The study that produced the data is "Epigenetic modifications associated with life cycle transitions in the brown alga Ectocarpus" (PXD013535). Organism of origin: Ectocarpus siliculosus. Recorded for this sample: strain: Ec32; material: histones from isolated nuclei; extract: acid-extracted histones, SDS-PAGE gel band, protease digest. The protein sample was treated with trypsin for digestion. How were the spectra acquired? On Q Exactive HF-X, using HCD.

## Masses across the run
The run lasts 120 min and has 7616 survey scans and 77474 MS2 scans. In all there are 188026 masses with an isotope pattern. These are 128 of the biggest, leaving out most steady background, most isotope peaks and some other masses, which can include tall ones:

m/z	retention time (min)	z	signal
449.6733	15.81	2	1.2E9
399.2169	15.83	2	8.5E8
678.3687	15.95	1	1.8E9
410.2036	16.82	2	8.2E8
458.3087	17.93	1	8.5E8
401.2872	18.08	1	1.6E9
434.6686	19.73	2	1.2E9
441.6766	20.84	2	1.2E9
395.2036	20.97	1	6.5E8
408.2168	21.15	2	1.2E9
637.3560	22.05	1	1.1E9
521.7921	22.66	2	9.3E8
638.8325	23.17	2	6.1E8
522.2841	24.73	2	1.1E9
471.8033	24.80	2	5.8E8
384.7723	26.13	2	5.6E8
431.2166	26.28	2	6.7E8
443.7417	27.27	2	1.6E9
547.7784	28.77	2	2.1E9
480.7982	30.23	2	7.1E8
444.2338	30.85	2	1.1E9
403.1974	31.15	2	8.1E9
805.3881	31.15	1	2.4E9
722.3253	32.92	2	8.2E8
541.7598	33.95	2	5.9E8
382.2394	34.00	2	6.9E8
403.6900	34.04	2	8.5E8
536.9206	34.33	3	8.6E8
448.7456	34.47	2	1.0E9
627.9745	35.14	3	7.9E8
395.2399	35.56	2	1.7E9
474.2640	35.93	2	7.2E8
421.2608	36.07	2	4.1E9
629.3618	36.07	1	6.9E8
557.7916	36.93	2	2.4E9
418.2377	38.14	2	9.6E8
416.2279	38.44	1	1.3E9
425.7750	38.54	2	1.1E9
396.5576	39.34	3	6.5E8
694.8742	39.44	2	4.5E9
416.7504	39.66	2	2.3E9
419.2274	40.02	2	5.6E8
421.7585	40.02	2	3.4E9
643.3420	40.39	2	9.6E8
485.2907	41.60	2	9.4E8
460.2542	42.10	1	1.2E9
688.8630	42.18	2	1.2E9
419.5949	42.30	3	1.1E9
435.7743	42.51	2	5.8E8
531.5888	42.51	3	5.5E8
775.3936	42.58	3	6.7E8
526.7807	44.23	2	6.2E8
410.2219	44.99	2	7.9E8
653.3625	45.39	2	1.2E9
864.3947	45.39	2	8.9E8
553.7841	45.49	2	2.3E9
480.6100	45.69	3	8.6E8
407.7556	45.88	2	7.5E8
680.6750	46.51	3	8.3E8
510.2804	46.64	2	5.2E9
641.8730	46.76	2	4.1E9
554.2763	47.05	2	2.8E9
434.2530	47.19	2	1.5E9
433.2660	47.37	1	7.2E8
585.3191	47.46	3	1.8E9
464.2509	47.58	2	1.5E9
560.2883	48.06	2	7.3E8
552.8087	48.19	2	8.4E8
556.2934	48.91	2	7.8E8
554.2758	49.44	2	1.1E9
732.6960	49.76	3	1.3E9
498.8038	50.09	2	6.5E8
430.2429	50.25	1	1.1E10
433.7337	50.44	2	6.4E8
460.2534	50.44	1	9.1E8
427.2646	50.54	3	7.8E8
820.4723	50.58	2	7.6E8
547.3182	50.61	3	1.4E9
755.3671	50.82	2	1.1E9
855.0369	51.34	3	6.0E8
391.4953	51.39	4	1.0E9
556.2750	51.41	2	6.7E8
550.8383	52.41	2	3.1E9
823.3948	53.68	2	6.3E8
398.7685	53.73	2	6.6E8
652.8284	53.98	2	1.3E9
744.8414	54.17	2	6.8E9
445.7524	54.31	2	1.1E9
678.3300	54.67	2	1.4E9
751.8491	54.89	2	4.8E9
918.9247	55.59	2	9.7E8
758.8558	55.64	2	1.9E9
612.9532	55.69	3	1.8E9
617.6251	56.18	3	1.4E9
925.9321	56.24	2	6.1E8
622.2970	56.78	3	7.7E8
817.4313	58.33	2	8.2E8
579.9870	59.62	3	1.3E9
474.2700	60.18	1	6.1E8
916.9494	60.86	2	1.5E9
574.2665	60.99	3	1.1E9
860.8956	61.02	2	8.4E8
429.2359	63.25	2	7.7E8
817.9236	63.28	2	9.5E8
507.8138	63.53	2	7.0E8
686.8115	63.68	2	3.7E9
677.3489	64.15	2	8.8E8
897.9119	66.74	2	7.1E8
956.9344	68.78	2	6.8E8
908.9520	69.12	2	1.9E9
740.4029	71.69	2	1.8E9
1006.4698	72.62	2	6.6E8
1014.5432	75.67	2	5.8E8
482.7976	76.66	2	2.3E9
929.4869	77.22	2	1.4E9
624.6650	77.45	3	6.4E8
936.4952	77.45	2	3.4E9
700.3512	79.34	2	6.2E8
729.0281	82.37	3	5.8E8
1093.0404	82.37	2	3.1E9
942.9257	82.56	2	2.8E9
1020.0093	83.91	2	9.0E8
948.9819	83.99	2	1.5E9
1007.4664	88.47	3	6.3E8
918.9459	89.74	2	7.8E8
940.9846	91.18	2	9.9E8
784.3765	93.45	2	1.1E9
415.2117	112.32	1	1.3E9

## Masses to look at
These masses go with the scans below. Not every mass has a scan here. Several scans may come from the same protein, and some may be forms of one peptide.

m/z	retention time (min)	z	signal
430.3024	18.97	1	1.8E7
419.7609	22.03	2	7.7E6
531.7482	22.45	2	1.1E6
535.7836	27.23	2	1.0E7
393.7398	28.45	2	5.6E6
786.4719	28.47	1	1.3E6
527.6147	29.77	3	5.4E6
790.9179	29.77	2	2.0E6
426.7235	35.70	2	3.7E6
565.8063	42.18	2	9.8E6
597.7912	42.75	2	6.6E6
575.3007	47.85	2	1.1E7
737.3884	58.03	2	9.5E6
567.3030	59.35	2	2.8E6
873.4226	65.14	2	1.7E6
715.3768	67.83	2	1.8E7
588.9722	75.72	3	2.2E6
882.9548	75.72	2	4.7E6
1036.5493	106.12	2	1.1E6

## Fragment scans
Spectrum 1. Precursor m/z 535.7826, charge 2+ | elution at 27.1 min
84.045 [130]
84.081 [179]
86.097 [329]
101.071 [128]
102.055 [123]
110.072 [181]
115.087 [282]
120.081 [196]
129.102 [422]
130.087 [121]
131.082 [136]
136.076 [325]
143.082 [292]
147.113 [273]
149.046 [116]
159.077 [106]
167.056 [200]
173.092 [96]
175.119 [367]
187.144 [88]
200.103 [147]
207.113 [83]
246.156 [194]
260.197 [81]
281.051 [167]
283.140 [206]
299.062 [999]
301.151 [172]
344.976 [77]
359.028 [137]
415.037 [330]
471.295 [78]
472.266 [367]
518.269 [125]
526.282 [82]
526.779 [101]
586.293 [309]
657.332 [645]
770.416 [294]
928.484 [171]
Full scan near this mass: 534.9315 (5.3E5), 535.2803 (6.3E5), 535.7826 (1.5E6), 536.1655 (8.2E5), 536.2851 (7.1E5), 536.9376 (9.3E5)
Peptide: AAGTIANPEAR (99%)
Source protein: Elongation factor 3 (Esi_0003_0273, D7FW62)
Assignments: {"175.119": "y1", "246.156": "y2", "586.293": "y5", "657.332": "y6", "770.416": "y7", "928.484": "y9", "143.082": "b2", "200.103": "b3", "301.151": "b4", "283.140": "b4-H2O", "115.087": "a2", "526.779": "parent-H2O++", "84.045": "imm. E-H2O", "86.097": "imm. L/I", "102.055": "imm. E"}

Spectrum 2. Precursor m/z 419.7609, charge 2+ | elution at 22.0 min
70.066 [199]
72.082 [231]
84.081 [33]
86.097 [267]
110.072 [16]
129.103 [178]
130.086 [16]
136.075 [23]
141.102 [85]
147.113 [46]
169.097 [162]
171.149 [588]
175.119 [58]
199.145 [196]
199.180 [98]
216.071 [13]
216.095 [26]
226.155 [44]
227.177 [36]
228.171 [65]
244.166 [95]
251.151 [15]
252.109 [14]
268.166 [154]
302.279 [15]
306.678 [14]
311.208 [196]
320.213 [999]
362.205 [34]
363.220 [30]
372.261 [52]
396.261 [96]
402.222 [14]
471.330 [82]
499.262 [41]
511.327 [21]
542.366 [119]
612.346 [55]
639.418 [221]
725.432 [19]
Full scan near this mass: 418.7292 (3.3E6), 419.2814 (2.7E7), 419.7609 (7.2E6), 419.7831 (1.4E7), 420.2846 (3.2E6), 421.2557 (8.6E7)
Peptide: ILLHNTK (90%)
Source protein: Elongation factor 3 (Esi_0003_0273, D7FW62)
Assignments: {"147.113": "y1", "362.205": "y3", "499.262": "y4", "612.346": "y5", "306.678": "y5++", "725.432": "y6", "363.220": "y6++", "227.177": "b2", "129.103": "y1-H2O", "130.086": "y1-NH3", "199.180": "a2", "84.081": "imm. K-NH3", "86.097": "imm. L/I", "110.072": "imm. H"}
Likely also present: VVPAVKPK (2+), giving b2 199.145, y2 244.166, y3 372.261, y4 471.330, y5 542.366, y6 639.418

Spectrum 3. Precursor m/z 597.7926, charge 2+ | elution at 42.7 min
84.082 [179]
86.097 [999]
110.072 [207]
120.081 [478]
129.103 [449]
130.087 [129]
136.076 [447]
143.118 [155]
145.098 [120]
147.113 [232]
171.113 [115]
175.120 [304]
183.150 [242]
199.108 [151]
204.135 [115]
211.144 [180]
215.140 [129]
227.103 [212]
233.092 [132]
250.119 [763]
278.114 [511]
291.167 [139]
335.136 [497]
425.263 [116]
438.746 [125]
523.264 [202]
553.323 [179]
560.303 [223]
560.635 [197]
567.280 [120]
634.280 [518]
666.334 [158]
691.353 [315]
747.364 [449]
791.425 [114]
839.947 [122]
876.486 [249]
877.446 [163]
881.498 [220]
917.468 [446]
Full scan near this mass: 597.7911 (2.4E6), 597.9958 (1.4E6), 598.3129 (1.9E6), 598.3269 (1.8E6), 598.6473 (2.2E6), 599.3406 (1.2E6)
Peptide: NYGLLGGNDSGK (99%)
Source protein: Elongation factor 3 (Esi_0003_0273, D7FW62)
Assignments: {"147.113": "y1", "204.135": "y2", "291.167": "y3", "634.280": "y7", "747.364": "y8", "917.468": "y10", "278.114": "b2", "335.136": "b3", "129.103": "y1-H2O", "130.087": "y1-NH3", "250.119": "a2", "143.118": "internal-GL-CO", "171.113": "internal-GL", "84.082": "imm. K-NH3", "86.097": "imm. L/I", "136.076": "imm. Y"}
Likely also present: AAAHTAPAPEPLVYEAGK (3+), giving b6 523.264, y5 567.280, b8 691.353, y8 876.486

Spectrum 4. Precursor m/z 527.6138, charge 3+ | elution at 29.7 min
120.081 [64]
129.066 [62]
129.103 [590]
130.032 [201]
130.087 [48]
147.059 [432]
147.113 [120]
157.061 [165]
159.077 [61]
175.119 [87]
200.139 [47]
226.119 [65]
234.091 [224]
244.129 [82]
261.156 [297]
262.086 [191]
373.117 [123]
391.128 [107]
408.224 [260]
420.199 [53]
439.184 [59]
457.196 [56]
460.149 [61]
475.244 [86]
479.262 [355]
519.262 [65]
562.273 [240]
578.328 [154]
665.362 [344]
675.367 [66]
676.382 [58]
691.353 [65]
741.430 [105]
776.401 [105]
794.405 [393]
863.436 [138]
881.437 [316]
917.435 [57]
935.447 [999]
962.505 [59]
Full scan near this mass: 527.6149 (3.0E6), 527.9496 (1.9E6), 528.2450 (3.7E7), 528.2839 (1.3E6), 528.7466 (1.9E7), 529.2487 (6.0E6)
Peptide: AKPNHAVSTLSGGWR (90%)
Source protein: Elongation factor 3 (Esi_0003_0273, D7FW62)
Assignments: {"175.119": "y1", "475.244": "y4", "562.273": "y5", "776.401": "y7", "863.436": "y8", "962.505": "y9", "691.353": "y13++", "200.139": "b2"}

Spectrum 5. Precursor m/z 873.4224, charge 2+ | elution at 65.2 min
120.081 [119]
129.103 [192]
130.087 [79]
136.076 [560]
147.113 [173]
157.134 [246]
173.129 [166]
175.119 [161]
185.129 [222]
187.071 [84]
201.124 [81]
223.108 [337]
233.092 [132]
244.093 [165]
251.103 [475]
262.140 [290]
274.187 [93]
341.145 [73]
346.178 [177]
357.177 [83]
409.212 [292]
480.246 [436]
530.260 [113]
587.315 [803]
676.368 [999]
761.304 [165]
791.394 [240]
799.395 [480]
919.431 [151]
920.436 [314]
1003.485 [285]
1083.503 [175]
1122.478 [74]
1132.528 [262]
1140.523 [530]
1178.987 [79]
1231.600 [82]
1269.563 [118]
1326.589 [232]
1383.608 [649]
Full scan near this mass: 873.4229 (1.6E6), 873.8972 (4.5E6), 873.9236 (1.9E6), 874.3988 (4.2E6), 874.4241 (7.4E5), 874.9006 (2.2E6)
Peptide: AIAN[Deamidated]GSVEGFPDPSEVR (95%)
Source protein: Elongation factor 3 (Esi_0003_0273, D7FW62)
Assignments: {"175.119": "y1", "274.187": "y2", "587.315": "y5", "799.395": "y7", "1003.485": "y9", "1132.528": "y10", "1231.600": "y11", "185.129": "b2", "1326.589": "b14-NH3", "157.134": "a2", "244.093": "internal-AN[Deamidated]G", "357.177": "internal-IAN[Deamidated]G", "120.081": "imm. F"}

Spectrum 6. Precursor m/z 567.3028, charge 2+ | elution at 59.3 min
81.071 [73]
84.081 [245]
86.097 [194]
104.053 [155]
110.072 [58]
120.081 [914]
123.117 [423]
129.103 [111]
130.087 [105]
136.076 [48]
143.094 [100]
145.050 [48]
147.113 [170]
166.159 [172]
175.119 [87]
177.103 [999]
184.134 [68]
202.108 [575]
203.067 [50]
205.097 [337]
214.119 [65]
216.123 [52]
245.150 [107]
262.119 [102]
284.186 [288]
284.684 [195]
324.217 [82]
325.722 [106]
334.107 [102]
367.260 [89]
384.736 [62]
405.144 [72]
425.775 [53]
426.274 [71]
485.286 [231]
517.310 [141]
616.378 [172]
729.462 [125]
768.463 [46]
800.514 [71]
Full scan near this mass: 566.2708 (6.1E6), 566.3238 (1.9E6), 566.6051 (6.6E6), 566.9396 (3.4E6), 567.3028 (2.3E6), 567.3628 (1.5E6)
Peptide: SDMALVSAAIR (99%)
Source protein: Elongation factor 3 (Esi_0003_0273, D7FW62)
Assignments: {"175.119": "y1", "517.310": "y5", "616.378": "y6", "729.462": "y7", "203.067": "b2", "334.107": "b3", "405.144": "b4", "86.097": "imm. L/I", "104.053": "imm. M"}

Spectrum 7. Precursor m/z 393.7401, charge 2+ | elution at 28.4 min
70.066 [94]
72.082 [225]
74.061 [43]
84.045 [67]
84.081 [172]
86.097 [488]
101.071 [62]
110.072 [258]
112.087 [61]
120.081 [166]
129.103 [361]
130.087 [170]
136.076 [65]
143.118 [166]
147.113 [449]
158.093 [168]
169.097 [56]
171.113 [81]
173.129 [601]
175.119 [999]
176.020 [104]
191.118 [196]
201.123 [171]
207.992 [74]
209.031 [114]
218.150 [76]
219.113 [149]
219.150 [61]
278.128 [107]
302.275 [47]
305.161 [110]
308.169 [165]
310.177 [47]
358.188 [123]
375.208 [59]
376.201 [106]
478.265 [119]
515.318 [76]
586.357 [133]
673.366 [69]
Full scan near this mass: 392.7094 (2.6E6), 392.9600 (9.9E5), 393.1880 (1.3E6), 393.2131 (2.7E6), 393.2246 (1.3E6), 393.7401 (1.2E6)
Peptide: TVAPSLAK (98%)
Source protein: Elongation factor 3 (Esi_0003_0273, D7FW62)
Assignments: {"147.113": "y1", "218.150": "y2", "515.318": "y5", "586.357": "y6", "201.123": "b2", "129.103": "y1-H2O", "130.087": "y1-NH3", "74.061": "a1", "173.129": "a2", "70.066": "imm. P", "72.082": "imm. V", "84.081": "imm. K-NH3", "86.097": "imm. L/I"}

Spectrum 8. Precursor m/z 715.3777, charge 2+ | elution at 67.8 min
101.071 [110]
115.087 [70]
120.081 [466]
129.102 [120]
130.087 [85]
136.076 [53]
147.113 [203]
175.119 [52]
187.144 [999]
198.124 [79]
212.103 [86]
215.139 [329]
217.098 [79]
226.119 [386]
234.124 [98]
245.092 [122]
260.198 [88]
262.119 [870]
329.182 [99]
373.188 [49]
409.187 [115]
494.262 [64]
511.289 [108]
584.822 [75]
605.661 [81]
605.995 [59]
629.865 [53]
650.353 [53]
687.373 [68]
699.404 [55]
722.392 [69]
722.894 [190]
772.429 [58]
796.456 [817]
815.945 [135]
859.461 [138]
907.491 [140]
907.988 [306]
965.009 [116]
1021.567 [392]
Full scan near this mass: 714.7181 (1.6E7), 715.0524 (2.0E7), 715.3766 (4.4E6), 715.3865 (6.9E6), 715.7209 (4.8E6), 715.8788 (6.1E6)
Peptide: FNFPQPGPIEGVK (90%)
Source protein: Elongation factor 3 (Esi_0003_0273, D7FW62)
Assignments: {"147.113": "y1", "699.404": "y7", "796.456": "y8", "1021.567": "y10", "511.289": "y10++", "584.822": "y11++", "262.119": "b2", "409.187": "b3", "129.102": "y1-H2O", "130.087": "y1-NH3", "907.491": "y9-NH3", "245.092": "b2-NH3", "234.124": "a2", "198.124": "internal-PQ-CO", "226.119": "internal-PQ", "373.188": "internal-FPQ", "494.262": "internal-PGPIE", "101.071": "imm. Q", "120.081": "imm. F"}

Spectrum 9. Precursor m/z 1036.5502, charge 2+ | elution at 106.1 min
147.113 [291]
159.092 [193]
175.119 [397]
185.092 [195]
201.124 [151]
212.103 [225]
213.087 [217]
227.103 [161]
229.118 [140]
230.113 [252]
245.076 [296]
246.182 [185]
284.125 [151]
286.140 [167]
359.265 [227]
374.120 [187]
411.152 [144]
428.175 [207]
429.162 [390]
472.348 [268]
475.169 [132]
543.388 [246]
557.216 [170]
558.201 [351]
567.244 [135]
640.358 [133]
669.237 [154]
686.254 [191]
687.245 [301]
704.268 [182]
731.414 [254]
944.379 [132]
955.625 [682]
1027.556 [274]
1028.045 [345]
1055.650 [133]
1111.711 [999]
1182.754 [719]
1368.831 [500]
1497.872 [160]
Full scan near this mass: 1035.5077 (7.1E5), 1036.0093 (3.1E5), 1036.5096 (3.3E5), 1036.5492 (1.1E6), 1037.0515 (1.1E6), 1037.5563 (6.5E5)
Peptide: QTTDEEWAGVGELLALLVK (99%)
Source protein: Elongation factor 3 (Esi_0003_0273, D7FW62)
Assignments: {"147.113": "y1", "246.182": "y2", "359.265": "y3", "472.348": "y4", "543.388": "y5", "955.625": "y9", "1111.711": "y11", "1182.754": "y12", "1368.831": "y13", "1497.872": "y14", "230.113": "b2", "704.268": "b6", "212.103": "b2-H2O", "213.087": "b2-NH3", "428.175": "b4-H2O", "429.162": "b4-NH3", "557.216": "b5-H2O", "558.201": "b5-NH3", "686.254": "b6-H2O", "687.245": "b6-NH3", "944.379": "b8-NH3", "1027.556": "parent-H2O++", "1028.045": "parent-NH3++", "245.076": "internal-DE", "286.140": "internal-VGE", "374.120": "internal-DEE", "475.169": "internal-TDEE", "159.092": "imm. W"}

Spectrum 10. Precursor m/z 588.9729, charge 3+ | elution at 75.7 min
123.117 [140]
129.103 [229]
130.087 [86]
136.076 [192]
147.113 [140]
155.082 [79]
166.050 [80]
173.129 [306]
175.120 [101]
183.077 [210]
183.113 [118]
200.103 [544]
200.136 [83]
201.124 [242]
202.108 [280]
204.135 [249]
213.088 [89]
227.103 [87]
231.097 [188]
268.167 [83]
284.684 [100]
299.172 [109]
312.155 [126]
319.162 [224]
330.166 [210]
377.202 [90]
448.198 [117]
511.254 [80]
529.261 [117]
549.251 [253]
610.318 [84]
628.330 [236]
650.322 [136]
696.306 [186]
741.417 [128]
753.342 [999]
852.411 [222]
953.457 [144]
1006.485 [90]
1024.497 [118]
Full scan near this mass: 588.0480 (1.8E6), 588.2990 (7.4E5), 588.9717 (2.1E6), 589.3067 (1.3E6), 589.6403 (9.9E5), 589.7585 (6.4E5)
Peptide: AQVTEVLATVGFTEDGK (99%)
Source protein: Elongation factor 3 (Esi_0003_0273, D7FW62)
Assignments: {"147.113": "y1", "204.135": "y2", "319.162": "y3", "549.251": "y5", "753.342": "y7", "852.411": "y8", "953.457": "y9", "1024.497": "y10", "200.103": "b2", "299.172": "b3", "529.261": "b5", "628.330": "b6", "741.417": "b7", "129.103": "y1-H2O", "130.087": "y1-NH3", "1006.485": "y10-H2O", "183.077": "b2-NH3", "511.254": "b5-H2O", "610.318": "b6-H2O", "173.129": "internal-VT-CO", "183.113": "internal-VT-H2O", "201.124": "internal-VT", "213.088": "internal-TE-H2O", "231.097": "internal-TE", "312.155": "internal-VTE-H2O", "330.166": "internal-VTE"}

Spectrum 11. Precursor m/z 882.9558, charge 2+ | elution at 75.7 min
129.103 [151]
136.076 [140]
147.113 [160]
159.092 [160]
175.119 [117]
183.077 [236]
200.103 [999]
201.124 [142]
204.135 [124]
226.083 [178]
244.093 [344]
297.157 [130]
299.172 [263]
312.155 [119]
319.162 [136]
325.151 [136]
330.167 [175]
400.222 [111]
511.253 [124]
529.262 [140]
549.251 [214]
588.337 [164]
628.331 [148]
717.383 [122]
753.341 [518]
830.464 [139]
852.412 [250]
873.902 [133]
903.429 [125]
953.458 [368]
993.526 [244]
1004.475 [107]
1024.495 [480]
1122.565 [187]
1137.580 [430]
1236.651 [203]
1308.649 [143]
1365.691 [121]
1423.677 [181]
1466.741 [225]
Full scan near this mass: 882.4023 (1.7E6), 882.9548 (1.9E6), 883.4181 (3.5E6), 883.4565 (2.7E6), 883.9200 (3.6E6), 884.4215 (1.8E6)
Same neutral mass as scan 10, in a different charge state and at about the same time. Shared peaks include scan 10's y1, y2, y3, y5, y7, y8, y9 and y10.
Peptide: AQVTEVLATVGFTEDGK (99%)
Source protein: Elongation factor 3 (Esi_0003_0273, D7FW62)
Assignments: {"147.113": "y1", "204.135": "y2", "319.162": "y3", "549.251": "y5", "753.341": "y7", "852.412": "y8", "953.458": "y9", "1024.495": "y10", "1137.580": "y11", "1236.651": "y12", "1365.691": "y13", "1466.741": "y14", "200.103": "b2", "299.172": "b3", "400.222": "b4", "529.262": "b5", "628.331": "b6", "129.103": "y1-H2O", "183.077": "b2-NH3", "511.253": "b5-H2O", "201.124": "internal-VT", "312.155": "internal-VTE-H2O", "330.167": "internal-VTE"}

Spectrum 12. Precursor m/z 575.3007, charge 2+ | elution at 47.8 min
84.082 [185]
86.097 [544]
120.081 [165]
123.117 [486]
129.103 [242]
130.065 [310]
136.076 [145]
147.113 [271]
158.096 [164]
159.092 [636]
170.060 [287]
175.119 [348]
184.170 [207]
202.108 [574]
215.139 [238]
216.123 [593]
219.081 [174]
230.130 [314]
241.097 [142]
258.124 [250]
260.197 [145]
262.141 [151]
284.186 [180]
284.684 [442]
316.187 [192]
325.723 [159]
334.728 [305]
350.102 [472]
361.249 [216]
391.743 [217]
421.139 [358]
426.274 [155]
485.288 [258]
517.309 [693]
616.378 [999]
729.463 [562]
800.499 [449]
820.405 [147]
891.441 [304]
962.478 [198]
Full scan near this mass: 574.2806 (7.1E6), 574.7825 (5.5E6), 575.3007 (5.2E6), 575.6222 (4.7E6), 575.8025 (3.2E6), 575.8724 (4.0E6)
Compared with scan 6, this peptide measures about 16.00 Da heavier. Shared peaks include that scan's y1, y5, y6 and y7. Moved by the same mass: that scan's b3 to 350.102, b4 to 421.139.
Peptide: SDM[Oxidation]ALVSAAIR (99%)
Source protein: Elongation factor 3 (Esi_0003_0273, D7FW62)
Assignments: {"175.119": "y1", "517.309": "y5", "616.378": "y6", "729.463": "y7", "800.499": "y8", "350.102": "b3", "421.139": "b4", "86.097": "imm. L/I"}

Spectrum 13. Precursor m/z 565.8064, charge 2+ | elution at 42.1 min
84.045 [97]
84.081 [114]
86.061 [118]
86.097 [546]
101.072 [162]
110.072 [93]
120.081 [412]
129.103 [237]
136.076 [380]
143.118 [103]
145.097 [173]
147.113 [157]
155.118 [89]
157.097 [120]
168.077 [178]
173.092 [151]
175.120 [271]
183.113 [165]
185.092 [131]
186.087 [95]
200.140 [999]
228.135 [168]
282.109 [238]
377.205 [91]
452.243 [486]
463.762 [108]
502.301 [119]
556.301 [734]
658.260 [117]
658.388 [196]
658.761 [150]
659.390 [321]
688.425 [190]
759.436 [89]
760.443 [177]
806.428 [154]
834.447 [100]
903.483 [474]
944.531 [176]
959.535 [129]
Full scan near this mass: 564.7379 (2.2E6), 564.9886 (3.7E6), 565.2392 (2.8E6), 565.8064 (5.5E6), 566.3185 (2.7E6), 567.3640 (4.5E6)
Peptide: NLPSDATATLK (90%)
Source protein: Elongation factor 3 (Esi_0003_0273, D7FW62)
Assignments: {"147.113": "y1", "806.428": "y8", "903.483": "y9", "452.243": "y9++", "228.135": "b2", "129.103": "y1-H2O", "200.140": "a2", "84.081": "imm. K-NH3", "86.097": "imm. L/I"}

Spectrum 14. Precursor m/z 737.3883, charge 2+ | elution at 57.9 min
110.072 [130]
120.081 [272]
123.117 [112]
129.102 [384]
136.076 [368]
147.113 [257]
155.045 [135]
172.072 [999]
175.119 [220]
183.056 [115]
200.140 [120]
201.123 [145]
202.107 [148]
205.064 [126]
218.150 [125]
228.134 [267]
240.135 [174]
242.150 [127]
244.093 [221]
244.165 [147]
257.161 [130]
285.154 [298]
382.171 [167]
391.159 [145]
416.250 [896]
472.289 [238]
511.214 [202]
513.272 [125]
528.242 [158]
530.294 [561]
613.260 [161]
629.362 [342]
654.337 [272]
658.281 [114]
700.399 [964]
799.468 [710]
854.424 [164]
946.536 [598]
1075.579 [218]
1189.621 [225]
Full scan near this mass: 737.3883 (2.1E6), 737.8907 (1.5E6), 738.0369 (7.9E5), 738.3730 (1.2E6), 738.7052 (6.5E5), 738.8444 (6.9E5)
Peptide: GNLNEFVAVNPTAK (99%)
Source protein: Elongation factor 3 (Esi_0003_0273, D7FW62)
Assignments: {"147.113": "y1", "218.150": "y2", "416.250": "y4", "530.294": "y5", "629.362": "y6", "700.399": "y7", "799.468": "y8", "946.536": "y9", "1075.579": "y10", "1189.621": "y11", "172.072": "b2", "285.154": "b3", "528.242": "b5", "129.102": "y1-H2O", "200.140": "y2-H2O", "201.123": "y2-NH3", "513.272": "y5-NH3", "155.045": "b2-NH3", "382.171": "b4-NH3", "511.214": "b5-NH3", "658.281": "b6-NH3", "257.161": "a3", "228.134": "internal-NL", "244.093": "internal-NE", "391.159": "internal-NEF", "120.081": "imm. F"}

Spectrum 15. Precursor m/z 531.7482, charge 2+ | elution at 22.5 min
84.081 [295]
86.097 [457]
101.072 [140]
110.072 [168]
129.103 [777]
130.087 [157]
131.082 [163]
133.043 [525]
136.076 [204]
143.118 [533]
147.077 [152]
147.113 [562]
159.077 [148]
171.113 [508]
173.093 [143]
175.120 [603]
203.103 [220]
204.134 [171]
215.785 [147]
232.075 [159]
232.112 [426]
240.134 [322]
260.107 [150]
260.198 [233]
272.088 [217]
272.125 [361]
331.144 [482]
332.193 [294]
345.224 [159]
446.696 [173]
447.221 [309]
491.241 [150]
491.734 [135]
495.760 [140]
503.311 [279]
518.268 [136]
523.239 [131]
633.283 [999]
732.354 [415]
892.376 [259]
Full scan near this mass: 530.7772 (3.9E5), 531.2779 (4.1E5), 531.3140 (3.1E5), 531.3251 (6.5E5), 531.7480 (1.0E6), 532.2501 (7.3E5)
Peptide: VAC[Carbamidomethyl]VGEN[Deamidated]GAGK (99%)
Source protein: Elongation factor 3 (Esi_0003_0273, D7FW62)
Assignments: {"147.113": "y1", "204.134": "y2", "332.193": "y4", "447.221": "y5", "633.283": "y7", "732.354": "y8", "892.376": "y9", "446.696": "y9++", "171.113": "b2", "331.144": "b3", "129.103": "y1-H2O", "130.087": "y1-NH3", "143.118": "a2", "523.239": "parent-NH3++", "232.075": "internal-AC[Carbamidomethyl]", "232.112": "internal-C[Carbamidomethyl]V-CO", "260.107": "internal-C[Carbamidomethyl]V", "84.081": "imm. K-NH3", "133.043": "imm. C(cam)"}

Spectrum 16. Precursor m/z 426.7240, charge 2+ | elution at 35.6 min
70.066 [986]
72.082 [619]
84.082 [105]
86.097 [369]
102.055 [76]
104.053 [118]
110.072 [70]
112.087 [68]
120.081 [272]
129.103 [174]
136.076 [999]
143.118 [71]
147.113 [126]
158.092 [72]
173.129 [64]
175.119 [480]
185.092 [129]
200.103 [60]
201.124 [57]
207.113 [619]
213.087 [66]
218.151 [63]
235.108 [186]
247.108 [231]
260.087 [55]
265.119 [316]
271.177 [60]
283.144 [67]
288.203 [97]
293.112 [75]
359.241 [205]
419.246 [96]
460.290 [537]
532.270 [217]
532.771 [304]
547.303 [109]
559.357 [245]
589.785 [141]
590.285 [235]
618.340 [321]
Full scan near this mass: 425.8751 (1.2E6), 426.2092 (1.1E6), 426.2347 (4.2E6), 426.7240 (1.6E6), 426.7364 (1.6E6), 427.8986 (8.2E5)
Peptide: AYAQLMR (65%)
Source protein: Elongation factor 3 (Esi_0003_0273, D7FW62), if the peptide is right
Assignments: {"175.119": "y1", "419.246": "y3", "547.303": "y4", "618.340": "y5", "235.108": "b2", "158.092": "y1-NH3", "207.113": "a2", "86.097": "imm. L/I", "104.053": "imm. M", "112.087": "imm. R-NH3", "136.076": "imm. Y"}

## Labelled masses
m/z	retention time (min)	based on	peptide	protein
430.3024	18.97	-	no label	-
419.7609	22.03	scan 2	ILLHNTK	Elongation factor 3 (D7FW62)
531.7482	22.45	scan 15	VAC[Carbamidomethyl]VGEN[Deamidated]GAGK	Elongation factor 3 (D7FW62)
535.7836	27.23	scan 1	AAGTIANPEAR	Elongation factor 3 (D7FW62)
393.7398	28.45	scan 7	TVAPSLAK	Elongation factor 3 (D7FW62)
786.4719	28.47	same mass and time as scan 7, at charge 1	TVAPSLAK	Elongation factor 3 (D7FW62)
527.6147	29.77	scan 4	AKPNHAVSTLSGGWR	Elongation factor 3 (D7FW62)
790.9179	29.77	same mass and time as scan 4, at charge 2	AKPNHAVSTLSGGWR	Elongation factor 3 (D7FW62)
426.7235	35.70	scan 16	AYAQLMR (uncertain)	Elongation factor 3 (D7FW62), if the peptide is right
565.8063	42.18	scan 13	NLPSDATATLK	Elongation factor 3 (D7FW62)
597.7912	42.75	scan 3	NYGLLGGNDSGK	Elongation factor 3 (D7FW62)
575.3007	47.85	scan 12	SDM[Oxidation]ALVSAAIR	Elongation factor 3 (D7FW62)
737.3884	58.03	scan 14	GNLNEFVAVNPTAK	Elongation factor 3 (D7FW62)
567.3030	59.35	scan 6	SDMALVSAAIR	Elongation factor 3 (D7FW62)
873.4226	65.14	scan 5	AIAN[Deamidated]GSVEGFPDPSEVR	Elongation factor 3 (D7FW62)
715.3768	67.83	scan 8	FNFPQPGPIEGVK	Elongation factor 3 (D7FW62)
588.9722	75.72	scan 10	AQVTEVLATVGFTEDGK	Elongation factor 3 (D7FW62)
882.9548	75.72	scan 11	AQVTEVLATVGFTEDGK	Elongation factor 3 (D7FW62)
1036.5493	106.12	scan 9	QTTDEEWAGVGELLALLVK	Elongation factor 3 (D7FW62)

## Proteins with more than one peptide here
- Scans 1, 2, 3, 4, 5, 6, 7, 8, 9, 10, 11, 12, 13, 14 and 15: 13 peptides of Elongation factor 3 (Esi_0003_0273, D7FW62). These scans cover residues 293-303, 328-346, 369-398, 433-439, 447-458, 464-480, 515-546, 621-634, 646-658 and 695-705 of its 1048 residues. Scan 16 may belong here too.